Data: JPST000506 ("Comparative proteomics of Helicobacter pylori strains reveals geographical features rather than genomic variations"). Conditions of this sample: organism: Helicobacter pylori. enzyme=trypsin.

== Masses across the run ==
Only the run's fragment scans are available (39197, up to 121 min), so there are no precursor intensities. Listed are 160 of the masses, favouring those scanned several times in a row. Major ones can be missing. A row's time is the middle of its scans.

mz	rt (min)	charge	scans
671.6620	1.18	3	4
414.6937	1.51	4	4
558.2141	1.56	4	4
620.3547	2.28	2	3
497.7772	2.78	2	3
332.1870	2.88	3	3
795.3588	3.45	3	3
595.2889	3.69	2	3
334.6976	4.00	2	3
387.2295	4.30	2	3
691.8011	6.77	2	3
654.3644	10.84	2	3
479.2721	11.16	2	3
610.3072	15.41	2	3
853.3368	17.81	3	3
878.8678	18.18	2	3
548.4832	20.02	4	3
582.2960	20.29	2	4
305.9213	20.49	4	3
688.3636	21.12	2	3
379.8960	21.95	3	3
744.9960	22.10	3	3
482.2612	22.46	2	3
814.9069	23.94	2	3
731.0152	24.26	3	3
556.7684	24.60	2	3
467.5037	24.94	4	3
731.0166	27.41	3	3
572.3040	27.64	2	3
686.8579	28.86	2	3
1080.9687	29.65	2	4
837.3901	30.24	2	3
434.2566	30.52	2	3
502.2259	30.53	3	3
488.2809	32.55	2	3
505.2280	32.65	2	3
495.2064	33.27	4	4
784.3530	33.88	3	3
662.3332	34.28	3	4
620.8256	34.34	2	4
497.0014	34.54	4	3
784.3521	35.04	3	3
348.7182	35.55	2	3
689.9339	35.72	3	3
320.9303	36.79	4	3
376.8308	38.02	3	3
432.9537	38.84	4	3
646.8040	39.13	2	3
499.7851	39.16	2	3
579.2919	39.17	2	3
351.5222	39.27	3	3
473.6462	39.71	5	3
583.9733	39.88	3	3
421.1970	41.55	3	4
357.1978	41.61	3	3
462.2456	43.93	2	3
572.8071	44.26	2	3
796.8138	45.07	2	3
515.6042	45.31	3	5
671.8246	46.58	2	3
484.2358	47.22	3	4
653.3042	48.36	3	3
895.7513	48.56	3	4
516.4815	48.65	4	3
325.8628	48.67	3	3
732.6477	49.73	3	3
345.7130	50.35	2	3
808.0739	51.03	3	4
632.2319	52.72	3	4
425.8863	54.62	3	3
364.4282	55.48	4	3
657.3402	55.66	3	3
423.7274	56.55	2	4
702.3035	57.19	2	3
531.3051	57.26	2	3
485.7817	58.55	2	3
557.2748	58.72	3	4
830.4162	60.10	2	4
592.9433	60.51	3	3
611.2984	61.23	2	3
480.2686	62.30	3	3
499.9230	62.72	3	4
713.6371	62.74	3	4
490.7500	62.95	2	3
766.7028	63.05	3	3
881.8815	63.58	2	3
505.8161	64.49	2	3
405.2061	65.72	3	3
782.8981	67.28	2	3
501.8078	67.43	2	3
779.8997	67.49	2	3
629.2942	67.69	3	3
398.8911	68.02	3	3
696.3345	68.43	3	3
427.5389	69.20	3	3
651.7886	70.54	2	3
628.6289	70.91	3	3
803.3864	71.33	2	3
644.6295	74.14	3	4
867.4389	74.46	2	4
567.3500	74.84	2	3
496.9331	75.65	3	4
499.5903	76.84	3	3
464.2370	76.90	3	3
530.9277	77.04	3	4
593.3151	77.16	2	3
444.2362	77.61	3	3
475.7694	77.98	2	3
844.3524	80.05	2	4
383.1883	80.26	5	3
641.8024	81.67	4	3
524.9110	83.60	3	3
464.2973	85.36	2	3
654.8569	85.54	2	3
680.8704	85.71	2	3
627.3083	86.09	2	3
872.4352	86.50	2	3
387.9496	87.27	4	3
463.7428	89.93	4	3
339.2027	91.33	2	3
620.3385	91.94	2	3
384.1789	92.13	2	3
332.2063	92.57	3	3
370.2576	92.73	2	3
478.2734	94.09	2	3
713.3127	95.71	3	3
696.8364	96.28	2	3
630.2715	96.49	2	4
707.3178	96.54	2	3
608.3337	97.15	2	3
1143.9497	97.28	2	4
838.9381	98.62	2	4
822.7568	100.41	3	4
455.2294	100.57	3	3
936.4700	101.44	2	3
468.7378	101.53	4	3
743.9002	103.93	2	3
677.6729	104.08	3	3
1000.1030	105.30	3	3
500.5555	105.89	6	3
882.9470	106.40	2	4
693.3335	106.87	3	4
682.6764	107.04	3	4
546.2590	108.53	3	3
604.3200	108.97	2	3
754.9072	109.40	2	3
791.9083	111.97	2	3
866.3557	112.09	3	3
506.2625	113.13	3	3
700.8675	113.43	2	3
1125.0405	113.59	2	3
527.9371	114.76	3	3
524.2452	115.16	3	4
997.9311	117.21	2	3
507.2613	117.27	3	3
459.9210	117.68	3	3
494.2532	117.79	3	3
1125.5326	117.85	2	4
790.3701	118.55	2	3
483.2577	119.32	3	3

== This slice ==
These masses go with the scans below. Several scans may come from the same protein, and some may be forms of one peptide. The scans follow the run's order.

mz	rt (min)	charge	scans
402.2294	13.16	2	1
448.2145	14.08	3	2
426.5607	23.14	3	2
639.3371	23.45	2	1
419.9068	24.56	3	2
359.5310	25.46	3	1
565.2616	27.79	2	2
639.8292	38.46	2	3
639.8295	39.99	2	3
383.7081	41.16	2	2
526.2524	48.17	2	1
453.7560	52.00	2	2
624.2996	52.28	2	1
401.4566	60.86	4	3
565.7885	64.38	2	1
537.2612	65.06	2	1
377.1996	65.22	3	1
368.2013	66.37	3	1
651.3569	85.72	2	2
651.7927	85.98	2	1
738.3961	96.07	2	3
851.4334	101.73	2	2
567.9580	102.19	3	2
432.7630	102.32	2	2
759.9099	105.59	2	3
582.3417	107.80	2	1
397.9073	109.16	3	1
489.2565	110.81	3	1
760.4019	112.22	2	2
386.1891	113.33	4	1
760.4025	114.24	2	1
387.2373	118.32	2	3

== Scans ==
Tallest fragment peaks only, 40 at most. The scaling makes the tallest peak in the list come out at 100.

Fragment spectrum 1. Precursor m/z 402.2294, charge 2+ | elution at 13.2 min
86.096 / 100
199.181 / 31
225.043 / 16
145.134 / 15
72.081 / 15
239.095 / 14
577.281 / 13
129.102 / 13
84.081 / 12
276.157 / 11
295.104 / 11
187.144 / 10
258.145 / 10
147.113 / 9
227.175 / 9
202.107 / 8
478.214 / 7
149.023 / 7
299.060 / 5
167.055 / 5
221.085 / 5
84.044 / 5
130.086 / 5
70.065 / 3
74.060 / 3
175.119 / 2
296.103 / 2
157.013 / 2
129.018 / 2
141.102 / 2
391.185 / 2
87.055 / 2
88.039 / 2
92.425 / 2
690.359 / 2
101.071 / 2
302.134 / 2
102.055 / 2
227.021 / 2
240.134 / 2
Assignment: LLVSDEK [0.99]
Protein: Homoserine dehydrogenase (hom, Q9ZL20)
Fragment ions:
immonium V	72.08
immonium E-H2O	84.04
immonium K-NH3	84.08
immonium L/I	86.10
immonium D	88.04
immonium E	102.06
y1-H2O	129.10
y1-NH3	130.09
y1	147.11
a2	199.18
b2	227.18
y2-H2O	258.15
y2	276.16
int. VSD	302.13
y3	391.19
y4	478.21
y5	577.28
y6	690.36

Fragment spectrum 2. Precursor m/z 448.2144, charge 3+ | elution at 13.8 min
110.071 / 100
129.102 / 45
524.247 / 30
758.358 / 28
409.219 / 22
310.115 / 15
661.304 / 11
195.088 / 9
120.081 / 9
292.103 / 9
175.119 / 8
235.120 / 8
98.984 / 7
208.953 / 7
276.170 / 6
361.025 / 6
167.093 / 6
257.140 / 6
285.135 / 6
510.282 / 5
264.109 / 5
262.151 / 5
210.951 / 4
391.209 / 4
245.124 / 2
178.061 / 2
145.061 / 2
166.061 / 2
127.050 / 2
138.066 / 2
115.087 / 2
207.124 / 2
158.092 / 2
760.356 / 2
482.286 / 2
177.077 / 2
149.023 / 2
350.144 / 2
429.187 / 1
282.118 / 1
Assignment: DGHFKPHDFSR [0.99]
Protein: Alcohol dehydrogenase (AM496_02885, A0ABD4B6E0)
Fragment ions:
immonium H	110.07
immonium F	120.08
a2	145.06
y1-NH3	158.09
int. GH-CO	167.09
y1	175.12
int. GH	195.09
int. PH-CO	207.12
int. PH	235.12
y2-NH3	245.12
int. HF-CO	257.14
y2	262.15
int. FK	276.17
a3	282.12
int. HF	285.14
b3-H2O	292.10
b3	310.12
int. PHD	350.14
y3-H2O	391.21
y3	409.22
int. HFKP	510.28
y4	524.25
y5	661.30
y6	758.36

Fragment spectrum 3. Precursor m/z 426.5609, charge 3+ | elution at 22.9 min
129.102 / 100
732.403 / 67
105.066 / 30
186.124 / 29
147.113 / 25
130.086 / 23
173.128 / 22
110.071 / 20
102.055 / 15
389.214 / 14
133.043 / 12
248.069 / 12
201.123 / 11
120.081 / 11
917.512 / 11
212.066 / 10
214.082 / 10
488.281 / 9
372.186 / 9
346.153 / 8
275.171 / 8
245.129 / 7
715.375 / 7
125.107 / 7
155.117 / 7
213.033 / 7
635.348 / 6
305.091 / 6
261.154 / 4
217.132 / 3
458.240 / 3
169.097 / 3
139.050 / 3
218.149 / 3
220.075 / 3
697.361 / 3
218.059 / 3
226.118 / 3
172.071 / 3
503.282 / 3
Assignment: LSC[Carbamidomethyl]GKPFVNGAK [0.99]
Protein: Large ribosomal subunit protein bL21 (rplU, P56046)
Fragment ions:
immonium F	120.08
y1-H2O	129.10
y1-NH3	130.09
immonium C(cam)	133.04
y1	147.11
int. NG	172.07
a2	173.13
int. GK	186.12
b2	201.12
int. PF-CO	217.13
int. C[Carbamidomethyl]G	218.06
y2	218.15
int. SC[Carbamidomethyl]-CO	220.08
int. PF	245.13
int. SC[Carbamidomethyl]	248.07
y3	275.17
int. SC[Carbamidomethyl]G	305.09
int. C[Carbamidomethyl]GK	346.15
y4-NH3	372.19
y4	389.21
int. PFVN	458.24
y5	488.28
y6	635.35
y7-NH3	715.38
y7	732.40
y9	917.51

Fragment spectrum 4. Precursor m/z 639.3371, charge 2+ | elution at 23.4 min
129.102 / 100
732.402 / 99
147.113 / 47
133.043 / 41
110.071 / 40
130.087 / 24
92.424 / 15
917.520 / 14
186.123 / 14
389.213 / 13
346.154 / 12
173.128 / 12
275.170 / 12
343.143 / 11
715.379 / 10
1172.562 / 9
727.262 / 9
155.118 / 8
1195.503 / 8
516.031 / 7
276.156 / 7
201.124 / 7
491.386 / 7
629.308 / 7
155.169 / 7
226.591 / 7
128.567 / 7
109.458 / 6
Same neutral mass as scan 3, at another charge. The peaks in common include scan 3's b2, y1, y3, y4, y7 and y9.
Assignment: LSC[Carbamidomethyl]GKPFVNGAK [0.99]
Protein: Large ribosomal subunit protein bL21 (rplU, P56046)
Fragment ions:
y1-H2O	129.10
y1-NH3	130.09
immonium C(cam)	133.04
y1	147.11
a2	173.13
int. GK	186.12
b2	201.12
y3	275.17
b3-H2O	343.14
int. C[Carbamidomethyl]GK	346.15
y4	389.21
y7-NH3	715.38
y7	732.40
y9	917.52

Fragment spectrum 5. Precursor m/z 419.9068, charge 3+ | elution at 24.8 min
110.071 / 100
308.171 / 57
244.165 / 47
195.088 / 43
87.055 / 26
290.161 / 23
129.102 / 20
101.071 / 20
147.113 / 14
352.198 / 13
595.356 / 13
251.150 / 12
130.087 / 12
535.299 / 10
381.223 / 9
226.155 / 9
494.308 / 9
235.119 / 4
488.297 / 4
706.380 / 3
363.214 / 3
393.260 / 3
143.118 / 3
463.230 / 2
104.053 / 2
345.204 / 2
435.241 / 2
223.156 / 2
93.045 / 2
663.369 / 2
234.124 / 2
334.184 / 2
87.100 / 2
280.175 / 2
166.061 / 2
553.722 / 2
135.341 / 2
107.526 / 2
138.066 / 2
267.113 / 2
Assignment: HGILNQTLHPK [0.99]
Protein: Tyrosine--tRNA ligase (tyrS, P56417)
Fragment ions:
immonium N	87.06
immonium Q	101.07
immonium H	110.07
y1-H2O	129.10
y1-NH3	130.09
y1	147.11
b2	195.09
int. LH-CO	223.16
y2-H2O	226.16
int. HP	235.12
y2	244.17
int. LH	251.15
a3	280.18
b3-H2O	290.16
b3	308.17
int. TLH	352.20
y3-H2O	363.21
y3	381.22
y4	494.31
b5	535.30
y5	595.36

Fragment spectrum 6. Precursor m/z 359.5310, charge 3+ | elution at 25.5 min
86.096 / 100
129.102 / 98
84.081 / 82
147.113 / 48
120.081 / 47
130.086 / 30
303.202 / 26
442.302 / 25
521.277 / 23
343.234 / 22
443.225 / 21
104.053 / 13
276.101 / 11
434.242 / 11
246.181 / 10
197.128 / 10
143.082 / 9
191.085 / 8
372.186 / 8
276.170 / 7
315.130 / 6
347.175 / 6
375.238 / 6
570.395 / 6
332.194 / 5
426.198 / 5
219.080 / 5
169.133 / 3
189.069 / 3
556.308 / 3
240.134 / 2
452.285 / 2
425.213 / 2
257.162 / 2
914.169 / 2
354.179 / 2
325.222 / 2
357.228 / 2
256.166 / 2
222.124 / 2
Assignment: KQDALSMGVK [0.99]
Protein: Alcohol dehydrogenase (AM496_02885, A0ABD4B6E0)
Fragment ions:
immonium K-NH3	84.08
immonium L/I	86.10
immonium M	104.05
b2-H2O^2	120.08
y1-H2O	129.10
y1-NH3	130.09
y1	147.11
int. MG	189.07
int. SM-CO	191.09
int. SM	219.08
b2-NH3	240.13
y2	246.18
b2	257.16
int. SMG	276.10
y3	303.20
int. QDA	315.13
b3-H2O	354.18
b3	372.19
b4-H2O	425.21
b4-NH3	426.20
y4	434.24
b4	443.23
y5	521.28
b5	556.31

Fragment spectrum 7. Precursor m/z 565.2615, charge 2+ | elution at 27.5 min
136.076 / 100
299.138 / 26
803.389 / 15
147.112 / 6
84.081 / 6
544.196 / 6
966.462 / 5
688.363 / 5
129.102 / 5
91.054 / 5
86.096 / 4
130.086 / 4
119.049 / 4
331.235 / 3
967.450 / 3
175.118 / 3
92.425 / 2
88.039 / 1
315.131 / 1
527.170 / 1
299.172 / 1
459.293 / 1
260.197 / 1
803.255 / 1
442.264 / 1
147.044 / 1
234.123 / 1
Assignment: YYDNDQAIK [0.50] or YYDNDQALK [0.50]
The sequence fits with Ile and with Leu.
Protein: Tyrosine--tRNA ligase (tyrS, P56417)
Fragment ions (first sequence):
immonium K-NH3	84.08
immonium L/I	86.10
immonium D	88.04
y1-H2O	129.10
y1-NH3	130.09
immonium Y	136.08
y1	147.11
y2	260.20
a2	299.14
int. DQA	315.13
y3	331.24
y4-NH3	442.26
y4	459.29
y6	688.36
y7	803.39
y8	966.46

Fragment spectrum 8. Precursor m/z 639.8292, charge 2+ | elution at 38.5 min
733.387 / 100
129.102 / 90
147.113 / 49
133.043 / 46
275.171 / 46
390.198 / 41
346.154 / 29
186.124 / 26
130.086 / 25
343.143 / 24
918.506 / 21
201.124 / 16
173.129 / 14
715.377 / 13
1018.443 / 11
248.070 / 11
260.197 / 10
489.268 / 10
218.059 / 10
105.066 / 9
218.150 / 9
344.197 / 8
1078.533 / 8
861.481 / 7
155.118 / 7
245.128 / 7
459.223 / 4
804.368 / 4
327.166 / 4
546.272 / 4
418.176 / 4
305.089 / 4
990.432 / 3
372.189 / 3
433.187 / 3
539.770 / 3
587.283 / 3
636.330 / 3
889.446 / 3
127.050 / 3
Against scan 3, the neutral mass is about 0.98 Da heavier. Shared peaks include scan 3's b2, y1, y2 and y3. Moved by the same mass: scan 3's y4 to 390.20, y5 to 489.27, y6 to 636.33, y7 to 733.39, y9 to 918.51.
Assignment: LSC[Carbamidomethyl]GKPFVN[Deamidated]GAK [0.99]
Protein: Large ribosomal subunit protein bL21 (rplU, P56046)
Fragment ions:
y1-H2O	129.10
y1-NH3	130.09
immonium C(cam)	133.04
y1	147.11
a2	173.13
int. GK	186.12
b2	201.12
int. C[Carbamidomethyl]G	218.06
y2	218.15
int. PF	245.13
int. SC[Carbamidomethyl]	248.07
y3	275.17
int. SC[Carbamidomethyl]G	305.09
b3-H2O	343.14
int. PFV	344.20
int. C[Carbamidomethyl]GK	346.15
y4-H2O	372.19
y4	390.20
b4	418.18
int. SC[Carbamidomethyl]GK	433.19
int. PFVN[Deamidated]	459.22
y5	489.27
y10^2	539.77
b5	546.27
int. PFVN[Deamidated]GA	587.28
y6	636.33
y7	733.39
y8	861.48
y9	918.51
y10	1078.53

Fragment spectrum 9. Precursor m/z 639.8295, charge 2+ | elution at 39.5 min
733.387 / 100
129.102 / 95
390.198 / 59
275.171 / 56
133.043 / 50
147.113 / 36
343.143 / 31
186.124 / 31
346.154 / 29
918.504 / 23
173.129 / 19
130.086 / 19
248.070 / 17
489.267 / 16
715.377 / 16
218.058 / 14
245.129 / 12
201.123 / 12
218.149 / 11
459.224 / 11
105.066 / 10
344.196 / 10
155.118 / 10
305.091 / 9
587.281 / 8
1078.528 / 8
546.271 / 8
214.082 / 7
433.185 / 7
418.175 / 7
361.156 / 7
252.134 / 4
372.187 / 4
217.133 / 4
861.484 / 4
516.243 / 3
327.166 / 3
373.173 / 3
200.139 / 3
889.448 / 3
The same precursor as scan 8. The peaks in common include scan 8's y2, y3, y4, y5, y7, y8, y9 and y10.
Assignment: LSC[Carbamidomethyl]GKPFVN[Deamidated]GAK [0.99]
Protein: Large ribosomal subunit protein bL21 (rplU, P56046)
Fragment ions:
y1-H2O	129.10
y1-NH3	130.09
immonium C(cam)	133.04
y1	147.11
a2	173.13
int. GK	186.12
y2-H2O	200.14
b2	201.12
int. PF-CO	217.13
int. C[Carbamidomethyl]G	218.06
y2	218.15
int. PF	245.13
int. SC[Carbamidomethyl]	248.07
y3	275.17
int. SC[Carbamidomethyl]G	305.09
b3-H2O	343.14
int. PFV	344.20
int. C[Carbamidomethyl]GK	346.15
b3	361.16
y4-H2O	372.19
y4-NH3	373.17
y4	390.20
b4	418.18
int. SC[Carbamidomethyl]GK	433.19
int. PFVN[Deamidated]	459.22
y5	489.27
int. PFVN[Deamidated]G	516.24
b5	546.27
int. PFVN[Deamidated]GA	587.28
y7	733.39
y8	861.48
y9	918.50
y10	1078.53

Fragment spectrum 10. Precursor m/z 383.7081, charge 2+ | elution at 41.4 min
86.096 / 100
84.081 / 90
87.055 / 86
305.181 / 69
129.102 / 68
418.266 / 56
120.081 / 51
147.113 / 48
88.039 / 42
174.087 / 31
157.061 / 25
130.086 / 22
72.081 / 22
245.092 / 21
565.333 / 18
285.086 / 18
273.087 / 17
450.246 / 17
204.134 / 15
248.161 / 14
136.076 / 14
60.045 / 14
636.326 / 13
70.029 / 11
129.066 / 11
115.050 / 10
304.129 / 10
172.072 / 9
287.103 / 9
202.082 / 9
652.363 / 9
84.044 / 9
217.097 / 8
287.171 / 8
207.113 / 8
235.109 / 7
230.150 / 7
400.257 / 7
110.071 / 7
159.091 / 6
Assignment: NSFLGTK [0.99]
Protein: D-alanine--D-alanine ligase (ddl, A0AAX0RHK1)
Fragment ions:
immonium S	60.05
immonium K-NH3	84.08
immonium L/I	86.10
a1	87.06
immonium F	120.08
y1-H2O	129.10
y1-NH3	130.09
y1	147.11
a2	174.09
b2	202.08
int. SF-CO	207.11
int. SF-H2O	217.10
y2-H2O	230.15
int. SF	235.11
y2	248.16
y3-H2O	287.17
y3	305.18
y4-H2O	400.26
y4	418.27
y5	565.33
y6	652.36

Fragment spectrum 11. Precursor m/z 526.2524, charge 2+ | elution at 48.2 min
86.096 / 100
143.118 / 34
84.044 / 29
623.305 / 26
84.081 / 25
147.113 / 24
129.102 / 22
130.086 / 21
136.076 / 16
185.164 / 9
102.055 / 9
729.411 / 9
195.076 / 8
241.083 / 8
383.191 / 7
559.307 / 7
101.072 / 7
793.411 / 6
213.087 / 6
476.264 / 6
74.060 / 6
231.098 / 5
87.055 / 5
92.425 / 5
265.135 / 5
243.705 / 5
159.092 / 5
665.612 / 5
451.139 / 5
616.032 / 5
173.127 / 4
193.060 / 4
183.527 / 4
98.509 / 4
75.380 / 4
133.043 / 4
Assignment: EEGIM[Oxidation]DTIK [0.99]
Protein: Cbb3-type cytochrome c oxidase subunit CcoP (ccoP, O87196)
Fragment ions:
immonium T	74.06
immonium E-H2O	84.04
immonium K-NH3	84.08
immonium L/I	86.10
a1	102.06
y1-H2O	129.10
y1-NH3	130.09
y1	147.11
a2	231.10
b2-H2O	241.08
y4	476.26
y5-CH4SO	559.31
y5	623.31
y7-CH4SO	729.41
y7	793.41

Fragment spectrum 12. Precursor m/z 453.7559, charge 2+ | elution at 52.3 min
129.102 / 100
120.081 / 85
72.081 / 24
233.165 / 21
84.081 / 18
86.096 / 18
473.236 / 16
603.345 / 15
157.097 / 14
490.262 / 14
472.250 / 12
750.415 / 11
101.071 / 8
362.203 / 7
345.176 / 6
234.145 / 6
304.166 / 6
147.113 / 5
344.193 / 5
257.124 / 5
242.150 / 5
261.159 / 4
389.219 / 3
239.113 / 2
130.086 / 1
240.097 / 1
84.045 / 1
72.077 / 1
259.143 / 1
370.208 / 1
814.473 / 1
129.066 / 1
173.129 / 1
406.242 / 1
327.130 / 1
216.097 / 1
Assignment: GVFLQQSK [0.99]
Protein: LPP20 family lipoprotein (ECC12_00550, A0A438QEL2)
Fragment ions:
immonium V	72.08
immonium Q-NH3	84.05
immonium K-NH3	84.08
immonium L/I	86.10
immonium Q	101.07
immonium F	120.08
a2	129.10
y1-NH3	130.09
y1	147.11
b2	157.10
int. QS	216.10
int. FL-CO	233.17
y2	234.15
int. LQ	242.15
int. QQ	257.12
int. FL	261.16
b3	304.17
y3-H2O	344.19
y3-NH3	345.18
y3	362.20
int. LQQ	370.21
int. FLQ	389.22
y4-H2O	472.25
y4-NH3	473.24
y4	490.26
y5	603.35
y6	750.42

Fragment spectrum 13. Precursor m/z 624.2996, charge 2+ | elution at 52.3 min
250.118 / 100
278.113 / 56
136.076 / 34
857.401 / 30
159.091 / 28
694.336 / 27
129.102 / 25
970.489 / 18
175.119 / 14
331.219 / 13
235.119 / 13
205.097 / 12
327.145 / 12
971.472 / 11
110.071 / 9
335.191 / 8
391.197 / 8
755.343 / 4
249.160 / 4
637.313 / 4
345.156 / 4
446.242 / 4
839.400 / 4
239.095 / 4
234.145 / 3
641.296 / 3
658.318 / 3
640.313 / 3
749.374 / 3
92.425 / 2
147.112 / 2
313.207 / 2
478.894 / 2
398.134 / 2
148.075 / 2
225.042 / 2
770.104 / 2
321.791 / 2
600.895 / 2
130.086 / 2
Assignment: [Carbamidomethyl]-GYLYGSGSATSK [0.70]
Protein: LPP20 family lipoprotein (ECC12_00550, A0A438QEL2), if the peptide is right
Fragment ions:
y1-H2O	129.10
y1-NH3	130.09
immonium Y	136.08
y1	147.11
y2	234.15
a2	250.12
b2	278.11
y3	335.19
b3	391.20
y7	637.31
y8	694.34
b7	755.34
y9	857.40
y10	970.49

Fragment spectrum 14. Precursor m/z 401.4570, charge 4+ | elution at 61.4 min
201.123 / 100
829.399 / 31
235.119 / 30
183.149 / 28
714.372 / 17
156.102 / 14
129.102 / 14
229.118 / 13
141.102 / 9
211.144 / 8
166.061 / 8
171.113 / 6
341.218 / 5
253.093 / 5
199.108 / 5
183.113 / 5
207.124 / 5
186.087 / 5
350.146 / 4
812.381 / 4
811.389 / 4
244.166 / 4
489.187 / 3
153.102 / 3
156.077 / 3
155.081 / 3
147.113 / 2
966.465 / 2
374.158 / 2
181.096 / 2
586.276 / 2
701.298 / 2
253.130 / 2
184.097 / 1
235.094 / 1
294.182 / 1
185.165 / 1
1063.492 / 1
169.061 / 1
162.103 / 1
Assignment: DITPLPHN[Deamidated]GC[Carbamidomethyl]RPPK [0.99]
Protein: Small ribosomal subunit protein uS11 (rpsK, Q9ZJT3)
Fragment ions:
y1-H2O	129.10
y1	147.11
y3^2	171.11
int. TP-H2O	181.10
int. PL-CO	183.15
int. TP	199.11
a2	201.12
int. PH-CO	207.12
int. PL	211.14
b2	229.12
int. PH	235.12
y2	244.17
int. HN[Deamidated]	253.09
y3	341.22
int. PHN[Deamidated]	350.15
int. GC[Carbamidomethyl]R	374.16
int. N[Deamidated]GC[Carbamidomethyl]R	489.19
y6	714.37
y7	829.40
y8	966.47

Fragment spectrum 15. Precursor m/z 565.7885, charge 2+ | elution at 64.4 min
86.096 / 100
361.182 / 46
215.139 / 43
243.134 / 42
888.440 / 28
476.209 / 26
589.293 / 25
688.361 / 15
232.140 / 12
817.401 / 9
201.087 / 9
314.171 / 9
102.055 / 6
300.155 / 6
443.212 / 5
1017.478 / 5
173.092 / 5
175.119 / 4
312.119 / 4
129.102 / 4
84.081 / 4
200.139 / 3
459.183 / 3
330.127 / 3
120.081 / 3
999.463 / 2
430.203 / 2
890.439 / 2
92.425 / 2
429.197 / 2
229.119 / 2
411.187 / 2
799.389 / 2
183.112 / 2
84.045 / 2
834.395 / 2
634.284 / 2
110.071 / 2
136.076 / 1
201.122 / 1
Assignment: IEAEVIN[Deamidated]EGR [0.99]
Protein: Large ribosomal subunit protein bL21 (rplU, P56046)
Fragment ions:
immonium E-H2O	84.05
immonium L/I	86.10
immonium E	102.06
int. EA-CO	173.09
y1	175.12
int. EA	201.09
int. EV-CO	201.12
a2	215.14
int. EV	229.12
y2	232.14
b2	243.13
int. AEV	300.16
int. EAE-H2O	312.12
b3	314.17
int. EAE	330.13
y3	361.18
int. EAEV	429.20
b4	443.21
y4-NH3	459.18
y4	476.21
y5	589.29
y6	688.36
y7-H2O	799.39
y7	817.40
y8	888.44
y9	1017.48

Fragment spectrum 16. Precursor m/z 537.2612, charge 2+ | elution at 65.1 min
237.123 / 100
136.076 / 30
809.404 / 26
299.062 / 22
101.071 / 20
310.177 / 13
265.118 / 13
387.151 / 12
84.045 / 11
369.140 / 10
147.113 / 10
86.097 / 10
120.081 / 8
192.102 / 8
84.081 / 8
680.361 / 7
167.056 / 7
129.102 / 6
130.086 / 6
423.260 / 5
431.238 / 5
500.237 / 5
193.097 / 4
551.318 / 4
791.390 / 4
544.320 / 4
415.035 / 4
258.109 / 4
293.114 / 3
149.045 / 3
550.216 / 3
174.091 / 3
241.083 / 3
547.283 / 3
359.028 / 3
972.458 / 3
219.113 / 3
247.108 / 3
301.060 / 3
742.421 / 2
Assignment: TYEEQIYK [0.99]
Protein: Tyrosine--tRNA ligase (tyrS, P56417)
Fragment ions:
immonium E-H2O	84.05
immonium K-NH3	84.08
immonium L/I	86.10
immonium Q	101.07
y1-H2O	129.10
y1-NH3	130.09
immonium Y	136.08
y1	147.11
a2	237.12
b2-H2O	247.11
int. EQ	258.11
b2	265.12
int. YE	293.11
y2	310.18
int. EEQ-H2O	369.14
int. EEQ	387.15
y3	423.26
int. EEQI	500.24
int. YEEQ	550.22
y4	551.32
y5	680.36
y6-H2O	791.39
y6	809.40
y7	972.46

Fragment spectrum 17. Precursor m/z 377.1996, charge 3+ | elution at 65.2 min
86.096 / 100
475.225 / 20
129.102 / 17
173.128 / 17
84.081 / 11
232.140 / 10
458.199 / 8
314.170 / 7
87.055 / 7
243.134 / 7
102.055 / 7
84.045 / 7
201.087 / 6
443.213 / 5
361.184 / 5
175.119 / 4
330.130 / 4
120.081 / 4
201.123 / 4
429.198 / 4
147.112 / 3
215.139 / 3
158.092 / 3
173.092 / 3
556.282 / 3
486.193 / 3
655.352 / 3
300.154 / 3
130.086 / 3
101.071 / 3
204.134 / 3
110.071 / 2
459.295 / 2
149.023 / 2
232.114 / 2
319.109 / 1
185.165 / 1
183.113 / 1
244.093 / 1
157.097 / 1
Against scan 15, this peptide measures about 0.99 Da lighter. Shared peaks include that scan's b2, b3, b4, y1, y2 and y3. Shifted by that mass: scan 15's y4 to 475.23.
Assignment: IEAEVINEGR [0.99]
Protein: Large ribosomal subunit protein bL21 (rplU, P56046)
Fragment ions:
immonium E-H2O	84.05
immonium L/I	86.10
immonium N	87.06
immonium E	102.06
y1-NH3	158.09
int. EA-CO	173.09
y1	175.12
int. EA	201.09
a2	215.14
y2	232.14
b2	243.13
int. NE	244.09
int. AEV	300.15
b3	314.17
int. EAE	330.13
y3	361.18
int. EAEV	429.20
b4	443.21
y4-NH3	458.20
y4	475.23

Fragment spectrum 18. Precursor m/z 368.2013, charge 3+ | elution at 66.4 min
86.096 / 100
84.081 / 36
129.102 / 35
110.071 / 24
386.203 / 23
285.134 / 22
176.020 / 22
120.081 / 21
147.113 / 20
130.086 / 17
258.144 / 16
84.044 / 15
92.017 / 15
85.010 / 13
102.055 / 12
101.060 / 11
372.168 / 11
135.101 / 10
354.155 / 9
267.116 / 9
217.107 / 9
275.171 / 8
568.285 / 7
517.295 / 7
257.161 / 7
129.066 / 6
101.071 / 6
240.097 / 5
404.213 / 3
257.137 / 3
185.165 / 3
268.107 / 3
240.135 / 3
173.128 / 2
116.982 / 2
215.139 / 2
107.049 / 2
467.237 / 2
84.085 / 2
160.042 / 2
Assignment: FHSLTLEQK [0.99]
Protein: DUF2156 domain-containing protein (EGM89_03175, A0AB74KM29)
Fragment ions:
immonium E-H2O	84.04
immonium K-NH3	84.08
immonium L/I	86.10
immonium Q	101.07
immonium E	102.06
immonium H	110.07
immonium F	120.08
y1-H2O	129.10
y1-NH3	130.09
y1	147.11
int. LT	215.14
a2	257.14
y2-H2O	257.16
y2-NH3	258.14
y2	275.17
b2	285.13
b3-H2O	354.16
b3	372.17
y3-H2O	386.20
y3	404.21
b4-H2O	467.24
y4	517.30
b5-H2O	568.29

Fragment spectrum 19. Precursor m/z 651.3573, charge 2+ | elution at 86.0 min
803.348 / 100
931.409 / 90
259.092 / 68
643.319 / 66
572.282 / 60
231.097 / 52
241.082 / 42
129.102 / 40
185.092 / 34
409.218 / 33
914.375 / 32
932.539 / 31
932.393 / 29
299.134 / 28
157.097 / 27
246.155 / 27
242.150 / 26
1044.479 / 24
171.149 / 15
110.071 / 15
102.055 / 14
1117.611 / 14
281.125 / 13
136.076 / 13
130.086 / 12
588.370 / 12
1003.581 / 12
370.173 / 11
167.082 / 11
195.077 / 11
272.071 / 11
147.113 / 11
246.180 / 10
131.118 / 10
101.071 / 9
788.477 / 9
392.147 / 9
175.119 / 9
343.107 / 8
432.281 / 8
Assignment: PSNAGSSLGVSVVK [0.98]
Protein: D-alanine--D-alanine ligase (ddl, A0AAX0RHK1)
Fragment ions:
y1-H2O	129.10
y1-NH3	130.09
y1	147.11
a2	157.10
b2-H2O	167.08
b2	185.09
y2	246.18
b3-H2O	281.13
b3	299.13
b4	370.17
y4	432.28
y6	588.37
y10	932.54
y11	1003.58
y12	1117.61

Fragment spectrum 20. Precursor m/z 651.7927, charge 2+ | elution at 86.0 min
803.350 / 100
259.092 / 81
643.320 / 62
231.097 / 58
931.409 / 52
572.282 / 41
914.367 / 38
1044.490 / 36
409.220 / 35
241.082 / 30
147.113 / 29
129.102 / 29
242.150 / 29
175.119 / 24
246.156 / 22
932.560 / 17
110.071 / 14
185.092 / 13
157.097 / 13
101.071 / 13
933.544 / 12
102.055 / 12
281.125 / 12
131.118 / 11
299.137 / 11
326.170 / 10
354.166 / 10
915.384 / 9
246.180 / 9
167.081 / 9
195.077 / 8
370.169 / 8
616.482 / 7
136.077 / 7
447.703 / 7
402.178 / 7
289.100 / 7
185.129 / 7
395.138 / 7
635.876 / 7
Assignment: EEIQC[Carbamidomethyl]AYYAR [0.99]
Protein: Homoserine dehydrogenase (hom, Q9ZL20)
Fragment ions:
immonium Q	101.07
a1	102.06
immonium Y	136.08
y1	175.12
a2	231.10
b2-H2O	241.08
int. IQ	242.15
y2	246.16
b2	259.09
b3-H2O	354.17
int. C[Carbamidomethyl]AY	395.14
y6^2	402.18
y3	409.22
y4	572.28
y5	643.32
y6	803.35
y7	931.41
y8	1044.49

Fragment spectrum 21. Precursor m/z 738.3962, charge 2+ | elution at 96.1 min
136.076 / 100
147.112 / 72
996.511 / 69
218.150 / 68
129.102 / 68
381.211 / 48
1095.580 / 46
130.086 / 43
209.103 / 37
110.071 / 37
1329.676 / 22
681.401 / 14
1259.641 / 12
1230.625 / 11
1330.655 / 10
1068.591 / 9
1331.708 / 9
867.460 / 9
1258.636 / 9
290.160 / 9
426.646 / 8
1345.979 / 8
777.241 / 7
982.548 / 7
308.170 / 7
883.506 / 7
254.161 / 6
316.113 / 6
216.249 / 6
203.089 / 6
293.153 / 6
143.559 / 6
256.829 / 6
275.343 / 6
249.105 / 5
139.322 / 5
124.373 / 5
Assignment: RPSNIIGEEVYAK [0.99]
Protein: Type IIS restriction enzyme R protein (MBOIIR) (A0A6F8EMR2)
Fragment ions:
y1-H2O	129.10
y1-NH3	130.09
immonium Y	136.08
y1	147.11
y2	218.15
b2	254.16
int. GEE	316.11
y3	381.21
b6	681.40
b8	867.46
b9	996.51
b10	1095.58
b11	1258.64
b11 13C	1259.64
b12	1329.68

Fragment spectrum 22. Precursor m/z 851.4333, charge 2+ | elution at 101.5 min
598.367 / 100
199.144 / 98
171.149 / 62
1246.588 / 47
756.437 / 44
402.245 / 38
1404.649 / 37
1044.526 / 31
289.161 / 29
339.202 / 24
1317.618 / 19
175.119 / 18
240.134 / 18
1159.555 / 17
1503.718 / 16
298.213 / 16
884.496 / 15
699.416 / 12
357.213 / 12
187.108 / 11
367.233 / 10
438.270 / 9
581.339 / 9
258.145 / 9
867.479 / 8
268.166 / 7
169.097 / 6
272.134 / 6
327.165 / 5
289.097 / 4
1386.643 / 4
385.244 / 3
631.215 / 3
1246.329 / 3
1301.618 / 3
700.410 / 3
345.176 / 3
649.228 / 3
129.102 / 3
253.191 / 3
Assignment: VVVSASDC[Carbamidomethyl]QGTPVLNR [0.99]
Protein: LPP20 family lipoprotein (ECC12_00550, A0A438QEL2)
Fragment ions:
int. VS-H2O	169.10
a2	171.15
y1	175.12
int. VS	187.11
b2	199.14
int. VSA-H2O	240.13
int. VSA	258.15
y2-NH3	272.13
int. C[Carbamidomethyl]Q	289.10
y2	289.16
b3	298.21
int. VSAS	345.18
int. VVSA	357.21
b4-H2O	367.23
b4	385.24
y3	402.25
b5-H2O	438.27
y5-NH3	581.34
y5	598.37
y6	699.42
y7	756.44
y8	884.50
y9	1044.53
y10	1159.56
y11	1246.59
y12	1317.62
y13-H2O	1386.64
y13	1404.65
y14	1503.72

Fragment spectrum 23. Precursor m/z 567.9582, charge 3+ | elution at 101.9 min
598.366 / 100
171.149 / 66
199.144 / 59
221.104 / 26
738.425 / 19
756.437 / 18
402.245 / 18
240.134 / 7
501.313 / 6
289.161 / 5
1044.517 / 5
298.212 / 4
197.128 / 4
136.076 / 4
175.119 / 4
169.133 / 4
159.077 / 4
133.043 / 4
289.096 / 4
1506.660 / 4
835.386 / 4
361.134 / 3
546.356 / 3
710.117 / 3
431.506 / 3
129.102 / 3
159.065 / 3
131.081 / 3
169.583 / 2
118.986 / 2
Same neutral mass as scan 22, at another charge and at about the same time. Shared peaks include that scan's b2, b3, y1, y2, y3, y5, y7 and y9.
Assignment: VVVSASDC[Carbamidomethyl]QGTPVLNR [0.99]
Protein: LPP20 family lipoprotein (ECC12_00550, A0A438QEL2)
Fragment ions:
int. SA-CO	131.08
immonium C(cam)	133.04
int. SA	159.08
int. PV-CO	169.13
a2	171.15
y1	175.12
int. PV	197.13
b2	199.14
int. C[Carbamidomethyl]Q	289.10
y2	289.16
b3	298.21
int. SASD	361.13
y3	402.25
y4	501.31
y5	598.37
y7-H2O	738.43
y7	756.44
y9	1044.52

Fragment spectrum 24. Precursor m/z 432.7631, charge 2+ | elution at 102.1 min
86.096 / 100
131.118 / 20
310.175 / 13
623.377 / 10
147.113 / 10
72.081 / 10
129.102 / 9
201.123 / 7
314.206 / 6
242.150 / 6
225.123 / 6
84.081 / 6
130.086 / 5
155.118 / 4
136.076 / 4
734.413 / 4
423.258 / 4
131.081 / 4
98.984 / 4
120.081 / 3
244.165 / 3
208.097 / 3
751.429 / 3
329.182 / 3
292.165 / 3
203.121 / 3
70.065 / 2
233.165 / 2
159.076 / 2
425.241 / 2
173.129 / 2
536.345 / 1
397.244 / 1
Assignment: LQSLLYK [0.99]
Protein: LPP20 family lipoprotein (ECC12_00550, A0A438QEL2)
Fragment ions:
immonium K-NH3	84.08
immonium L/I	86.10
y1-H2O	129.10
y1-NH3	130.09
immonium Y	136.08
y1	147.11
int. SL-CO	173.13
int. SL	201.12
b2-NH3	225.12
b2	242.15
y2-H2O	292.17
y2	310.18
int. SLL	314.21
b3	329.18
y3	423.26
b4-NH3	425.24
y4	536.35
y5	623.38
y6-NH3	734.41
y6	751.43

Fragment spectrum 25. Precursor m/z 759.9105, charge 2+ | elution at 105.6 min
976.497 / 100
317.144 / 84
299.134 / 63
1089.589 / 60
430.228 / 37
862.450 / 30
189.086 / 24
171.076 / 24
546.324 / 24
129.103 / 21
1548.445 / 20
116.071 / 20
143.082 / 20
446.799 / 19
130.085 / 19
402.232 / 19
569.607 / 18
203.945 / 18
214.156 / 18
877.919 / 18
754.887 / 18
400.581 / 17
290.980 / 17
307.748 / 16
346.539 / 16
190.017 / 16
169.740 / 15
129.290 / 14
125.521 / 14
Assignment: STQLLNNTTNTLAK [0.90]
Protein: Adhesin (alpB, A0PAR7)
Fragment ions:
y1-H2O	129.10
y1-NH3	130.09
b2-H2O	171.08
b2	189.09
b3-H2O	299.13
b3	317.14
a4	402.23
b4	430.23
y5	546.32
y8	862.45
y9	976.50
y10	1089.59

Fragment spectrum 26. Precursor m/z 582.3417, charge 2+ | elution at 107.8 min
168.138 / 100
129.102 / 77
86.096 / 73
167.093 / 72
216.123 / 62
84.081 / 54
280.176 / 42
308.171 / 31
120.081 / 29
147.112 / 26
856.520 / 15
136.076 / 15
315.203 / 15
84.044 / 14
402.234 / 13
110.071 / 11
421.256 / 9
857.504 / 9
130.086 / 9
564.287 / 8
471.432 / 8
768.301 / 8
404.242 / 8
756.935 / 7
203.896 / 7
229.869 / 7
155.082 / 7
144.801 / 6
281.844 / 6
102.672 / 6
Assignment: not identified

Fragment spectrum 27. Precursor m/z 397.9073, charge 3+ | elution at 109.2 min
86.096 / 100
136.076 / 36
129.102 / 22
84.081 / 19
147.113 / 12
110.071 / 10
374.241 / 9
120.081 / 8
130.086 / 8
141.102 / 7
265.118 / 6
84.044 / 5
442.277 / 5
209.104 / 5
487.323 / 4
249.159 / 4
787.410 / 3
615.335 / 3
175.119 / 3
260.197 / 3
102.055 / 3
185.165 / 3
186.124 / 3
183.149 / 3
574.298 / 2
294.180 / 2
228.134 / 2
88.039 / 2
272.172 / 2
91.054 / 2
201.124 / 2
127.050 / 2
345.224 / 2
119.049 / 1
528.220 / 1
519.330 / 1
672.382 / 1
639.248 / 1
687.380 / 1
Assignment: [Carbamidomethyl]-KVYGSLIGGIK [0.80] or K[Carbamidomethyl]VYGSLIGGIK [0.10]
The site of the modification is ambiguous.
Protein: Alcohol dehydrogenase (AM496_02885, A0ABD4B6E0)
Fragment ions (first sequence):
immonium K-NH3	84.08
immonium L/I	86.10
y1-H2O	129.10
y1-NH3	130.09
immonium Y	136.08
y1	147.11
b1	186.12
int. SL	201.12
int. IGG	228.13
y2	260.20
y4	374.24
y5	487.32
b5-H2O	574.30
b6-H2O	687.38

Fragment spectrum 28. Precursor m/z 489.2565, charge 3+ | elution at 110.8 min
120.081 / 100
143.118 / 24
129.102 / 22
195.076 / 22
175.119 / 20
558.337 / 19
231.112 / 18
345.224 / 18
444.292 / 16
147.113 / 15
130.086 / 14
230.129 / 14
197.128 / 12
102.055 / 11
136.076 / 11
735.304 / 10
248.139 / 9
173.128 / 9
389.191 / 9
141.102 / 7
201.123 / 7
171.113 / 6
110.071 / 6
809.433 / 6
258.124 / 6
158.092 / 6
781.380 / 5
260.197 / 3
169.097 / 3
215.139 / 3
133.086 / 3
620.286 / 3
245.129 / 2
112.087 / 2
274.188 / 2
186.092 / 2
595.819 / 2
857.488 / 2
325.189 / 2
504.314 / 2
Assignment: QFFGENK[Carbamidomethyl]NVGLR [0.60] or QFFGE[Carbamidomethyl]NKNVGLR [0.10]
The site of the modification is ambiguous.
Protein: Adhesin (alpB, A0PAR7), if the peptide is right
Fragment ions (first sequence):
immonium E	102.06
immonium R-NH3	112.09
immonium F	120.08
int. GL-CO	143.12
y1-NH3	158.09
int. GL	171.11
y1	175.12
a2	248.14
b2-H2O	258.12
y3	345.22
y4	444.29
y5	558.34
y10^2	595.82
y7	857.49

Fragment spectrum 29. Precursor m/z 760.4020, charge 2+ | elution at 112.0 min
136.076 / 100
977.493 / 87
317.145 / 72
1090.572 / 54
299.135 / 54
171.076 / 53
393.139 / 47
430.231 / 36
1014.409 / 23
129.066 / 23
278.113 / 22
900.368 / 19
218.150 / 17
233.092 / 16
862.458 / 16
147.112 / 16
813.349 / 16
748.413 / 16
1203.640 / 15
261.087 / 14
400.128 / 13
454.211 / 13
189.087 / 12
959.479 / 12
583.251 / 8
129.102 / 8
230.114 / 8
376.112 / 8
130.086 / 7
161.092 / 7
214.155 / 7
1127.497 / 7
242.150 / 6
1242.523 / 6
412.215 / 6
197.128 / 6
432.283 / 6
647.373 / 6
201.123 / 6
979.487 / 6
Against scan 25, this peptide measures about 0.98 Da heavier. Recurring here: scan 25's b2, b3, b4 and y8. Shifted by that mass: scan 25's y9 to 977.49, y10 to 1090.57.
Assignment: STQLLN[Deamidated]NTTNTLAK [0.95]
Protein: Adhesin (alpB, A0PAR7)
Fragment ions:
y1-H2O	129.10
y1-NH3	130.09
y1	147.11
a2	161.09
b2-H2O	171.08
b2	189.09
y2-NH3	201.12
int. QL-CO	214.16
y2	218.15
int. TQ	230.11
int. QL	242.15
b3-H2O	299.14
b3	317.15
b4-H2O	412.22
b4	430.23
y4	432.28
y6	647.37
y7	748.41
y8	862.46
y9-H2O	959.48
y9	977.49
y10	1090.57
y11	1203.64

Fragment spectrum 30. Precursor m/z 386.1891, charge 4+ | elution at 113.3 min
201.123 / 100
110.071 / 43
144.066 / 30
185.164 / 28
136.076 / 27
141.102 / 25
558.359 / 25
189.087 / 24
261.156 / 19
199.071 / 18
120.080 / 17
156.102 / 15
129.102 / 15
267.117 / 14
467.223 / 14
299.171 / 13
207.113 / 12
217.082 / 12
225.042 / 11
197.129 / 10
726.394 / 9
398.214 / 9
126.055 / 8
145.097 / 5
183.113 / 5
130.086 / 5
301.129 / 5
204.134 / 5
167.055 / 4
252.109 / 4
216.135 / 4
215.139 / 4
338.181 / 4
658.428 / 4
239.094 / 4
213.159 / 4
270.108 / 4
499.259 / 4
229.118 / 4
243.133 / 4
Assignment: DIDTAYHNLTH[Carbamidomethyl]GK [0.35]
Protein: Alcohol dehydrogenase (AM496_02885, A0ABD4B6E0), if the peptide is right
Fragment ions:
immonium H	110.07
y1-H2O	129.10
y1-NH3	130.09
immonium Y	136.08
a2	201.12
y2	204.13
b2	229.12
y3	398.21
y4	499.26
y6	726.39

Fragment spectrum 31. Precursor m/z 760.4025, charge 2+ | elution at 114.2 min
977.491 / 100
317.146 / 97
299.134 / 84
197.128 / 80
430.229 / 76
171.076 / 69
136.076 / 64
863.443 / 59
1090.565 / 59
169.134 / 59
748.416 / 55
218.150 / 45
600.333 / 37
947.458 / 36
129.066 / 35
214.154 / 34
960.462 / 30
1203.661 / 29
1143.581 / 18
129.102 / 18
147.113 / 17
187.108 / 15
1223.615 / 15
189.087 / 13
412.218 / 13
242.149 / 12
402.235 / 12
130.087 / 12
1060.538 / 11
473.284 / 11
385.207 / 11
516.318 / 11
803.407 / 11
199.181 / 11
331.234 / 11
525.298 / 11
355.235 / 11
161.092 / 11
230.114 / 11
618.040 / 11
Same precursor as scan 29, but 2 min later. A modification may sit on another residue here, which would move the fragments between the two sites. Recurring here: that scan's b3, b4, y1, y2, y7, y9, y10 and y11.
Assignment: STQLLNN[Deamidated]TTNTLAK [0.95]
Protein: Adhesin (alpB, A0PAR7)
Fragment ions:
y1-H2O	129.10
y1-NH3	130.09
y1	147.11
a2	161.09
b2-H2O	171.08
b2	189.09
int. QL-CO	214.15
y2	218.15
int. TQ	230.11
int. QL	242.15
b3-H2O	299.13
b3	317.15
y3	331.23
int. QLL	355.24
a4	402.24
b4-H2O	412.22
b4	430.23
b5-H2O	525.30
y7	748.42
y8	863.44
y9-NH3	960.46
y9	977.49
y10	1090.57
y11	1203.66

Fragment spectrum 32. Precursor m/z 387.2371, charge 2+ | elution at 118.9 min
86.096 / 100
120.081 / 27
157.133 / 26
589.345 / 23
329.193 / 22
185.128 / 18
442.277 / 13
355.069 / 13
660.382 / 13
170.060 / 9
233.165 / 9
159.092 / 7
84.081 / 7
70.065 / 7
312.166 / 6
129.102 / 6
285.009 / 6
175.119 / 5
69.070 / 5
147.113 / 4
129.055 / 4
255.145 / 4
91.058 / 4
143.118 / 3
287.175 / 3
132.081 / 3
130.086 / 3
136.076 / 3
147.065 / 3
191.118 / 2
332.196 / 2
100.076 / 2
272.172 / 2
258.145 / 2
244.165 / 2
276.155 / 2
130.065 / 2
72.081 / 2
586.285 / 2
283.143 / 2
Assignment: IAFIGPR [0.65] or LAFIGPR [0.35]
The sequence fits with Ile and with Leu.
Protein: D-alanine--D-alanine ligase (ddl, A0AAX0RHK1)
Fragment ions (first sequence):
immonium P	70.07
immonium L/I	86.10
immonium F	120.08
a2	157.13
y1	175.12
b2	185.13
y2-NH3	255.15
y2	272.17
y3-NH3	312.17
y3	329.19
b3	332.20
y4	442.28
y5	589.35
y6	660.38

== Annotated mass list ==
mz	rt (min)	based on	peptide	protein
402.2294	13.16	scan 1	LLVSDEK	hom
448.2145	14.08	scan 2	DGHFKPHDFSR	Alcohol dehydrogenase (A0ABD4B6E0)
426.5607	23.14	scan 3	LSC[Carbamidomethyl]GKPFVNGAK	rplU
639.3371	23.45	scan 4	LSC[Carbamidomethyl]GKPFVNGAK	rplU
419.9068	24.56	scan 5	HGILNQTLHPK	tyrS
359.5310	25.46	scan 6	KQDALSMGVK	Alcohol dehydrogenase (A0ABD4B6E0)
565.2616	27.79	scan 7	YYDNDQAIK (I or L uncertain)	tyrS
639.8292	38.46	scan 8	LSC[Carbamidomethyl]GKPFVN[Deamidated]GAK	rplU
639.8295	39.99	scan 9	LSC[Carbamidomethyl]GKPFVN[Deamidated]GAK	rplU
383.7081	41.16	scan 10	NSFLGTK	ddl
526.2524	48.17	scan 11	EEGIM[Oxidation]DTIK	ccoP
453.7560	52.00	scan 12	GVFLQQSK	LPP20 family lipoprotein (A0A438QEL2)
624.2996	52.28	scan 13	[Carbamidomethyl]-GYLYGSGSATSK (uncertain)	LPP20 family lipoprotein (A0A438QEL2), if the peptide is right
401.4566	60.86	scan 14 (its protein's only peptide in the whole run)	DITPLPHN[Deamidated]GC[Carbamidomethyl]RPPK	rpsK (rests on one peptide)
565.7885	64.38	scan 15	IEAEVIN[Deamidated]EGR	rplU
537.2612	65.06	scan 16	TYEEQIYK	tyrS
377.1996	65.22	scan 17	IEAEVINEGR	rplU
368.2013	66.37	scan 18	FHSLTLEQK	DUF2156 domain-containing protein (A0AB74KM29)
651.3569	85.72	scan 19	PSNAGSSLGVSVVK	ddl
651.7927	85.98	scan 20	EEIQC[Carbamidomethyl]AYYAR	hom
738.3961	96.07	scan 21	RPSNIIGEEVYAK	Type IIS restriction enzyme R protein (MBOIIR) (A0A6F8EMR2)
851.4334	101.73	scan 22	VVVSASDC[Carbamidomethyl]QGTPVLNR	LPP20 family lipoprotein (A0A438QEL2)
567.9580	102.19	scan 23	VVVSASDC[Carbamidomethyl]QGTPVLNR	LPP20 family lipoprotein (A0A438QEL2)
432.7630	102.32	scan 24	LQSLLYK	LPP20 family lipoprotein (A0A438QEL2)
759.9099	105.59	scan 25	STQLLNNTTNTLAK	alpB
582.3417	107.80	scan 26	not assigned	-
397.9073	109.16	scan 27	[Carbamidomethyl]-KVYGSLIGGIK (site uncertain)	Alcohol dehydrogenase (A0ABD4B6E0)
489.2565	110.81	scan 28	QFFGENK[Carbamidomethyl]NVGLR (uncertain)	alpB, if the peptide is right
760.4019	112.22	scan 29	STQLLN[Deamidated]NTTNTLAK	alpB
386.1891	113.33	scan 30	DIDTAYHNLTH[Carbamidomethyl]GK (only a guess)	Alcohol dehydrogenase (A0ABD4B6E0), if the peptide is right
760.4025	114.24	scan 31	STQLLNN[Deamidated]TTNTLAK	alpB
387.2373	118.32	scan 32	IAFIGPR (I or L uncertain)	ddl

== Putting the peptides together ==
- Scans 1 and 20: 2 peptides of Homoserine dehydrogenase (hom, Q9ZL20). These scans cover residues 336-352 of its 421 residues.
- Scans 2, 6 and 27: 3 peptides of Alcohol dehydrogenase (AM496_02885, A0ABD4B6E0). These scans cover residues 14-24, 213-222 and 287-297 of its 348 residues. Scan 30 may belong here too.
- Scans 3, 4, 8, 9, 15 and 17: 2 peptides of Large ribosomal subunit protein bL21 (rplU, P56046). These scans cover residues 48-69 of its 104 residues.
- Scans 5, 7 and 16: 3 peptides of Tyrosine--tRNA ligase (tyrS, P56417). These scans cover residues 108-115, 282-292 and 306-314 of its 402 residues.
- Scans 10, 19 and 32: 3 peptides of D-alanine--D-alanine ligase (ddl, A0AAX0RHK1). These scans cover residues 78-84, 114-120 and 172-185 of its 347 residues.
- Scans 12, 22, 23 and 24: 3 peptides of LPP20 family lipoprotein (ECC12_00550, A0A438QEL2). These scans cover residues 149-156, 250-265 and 281-287 of its 303 residues. Scan 13 may belong here too.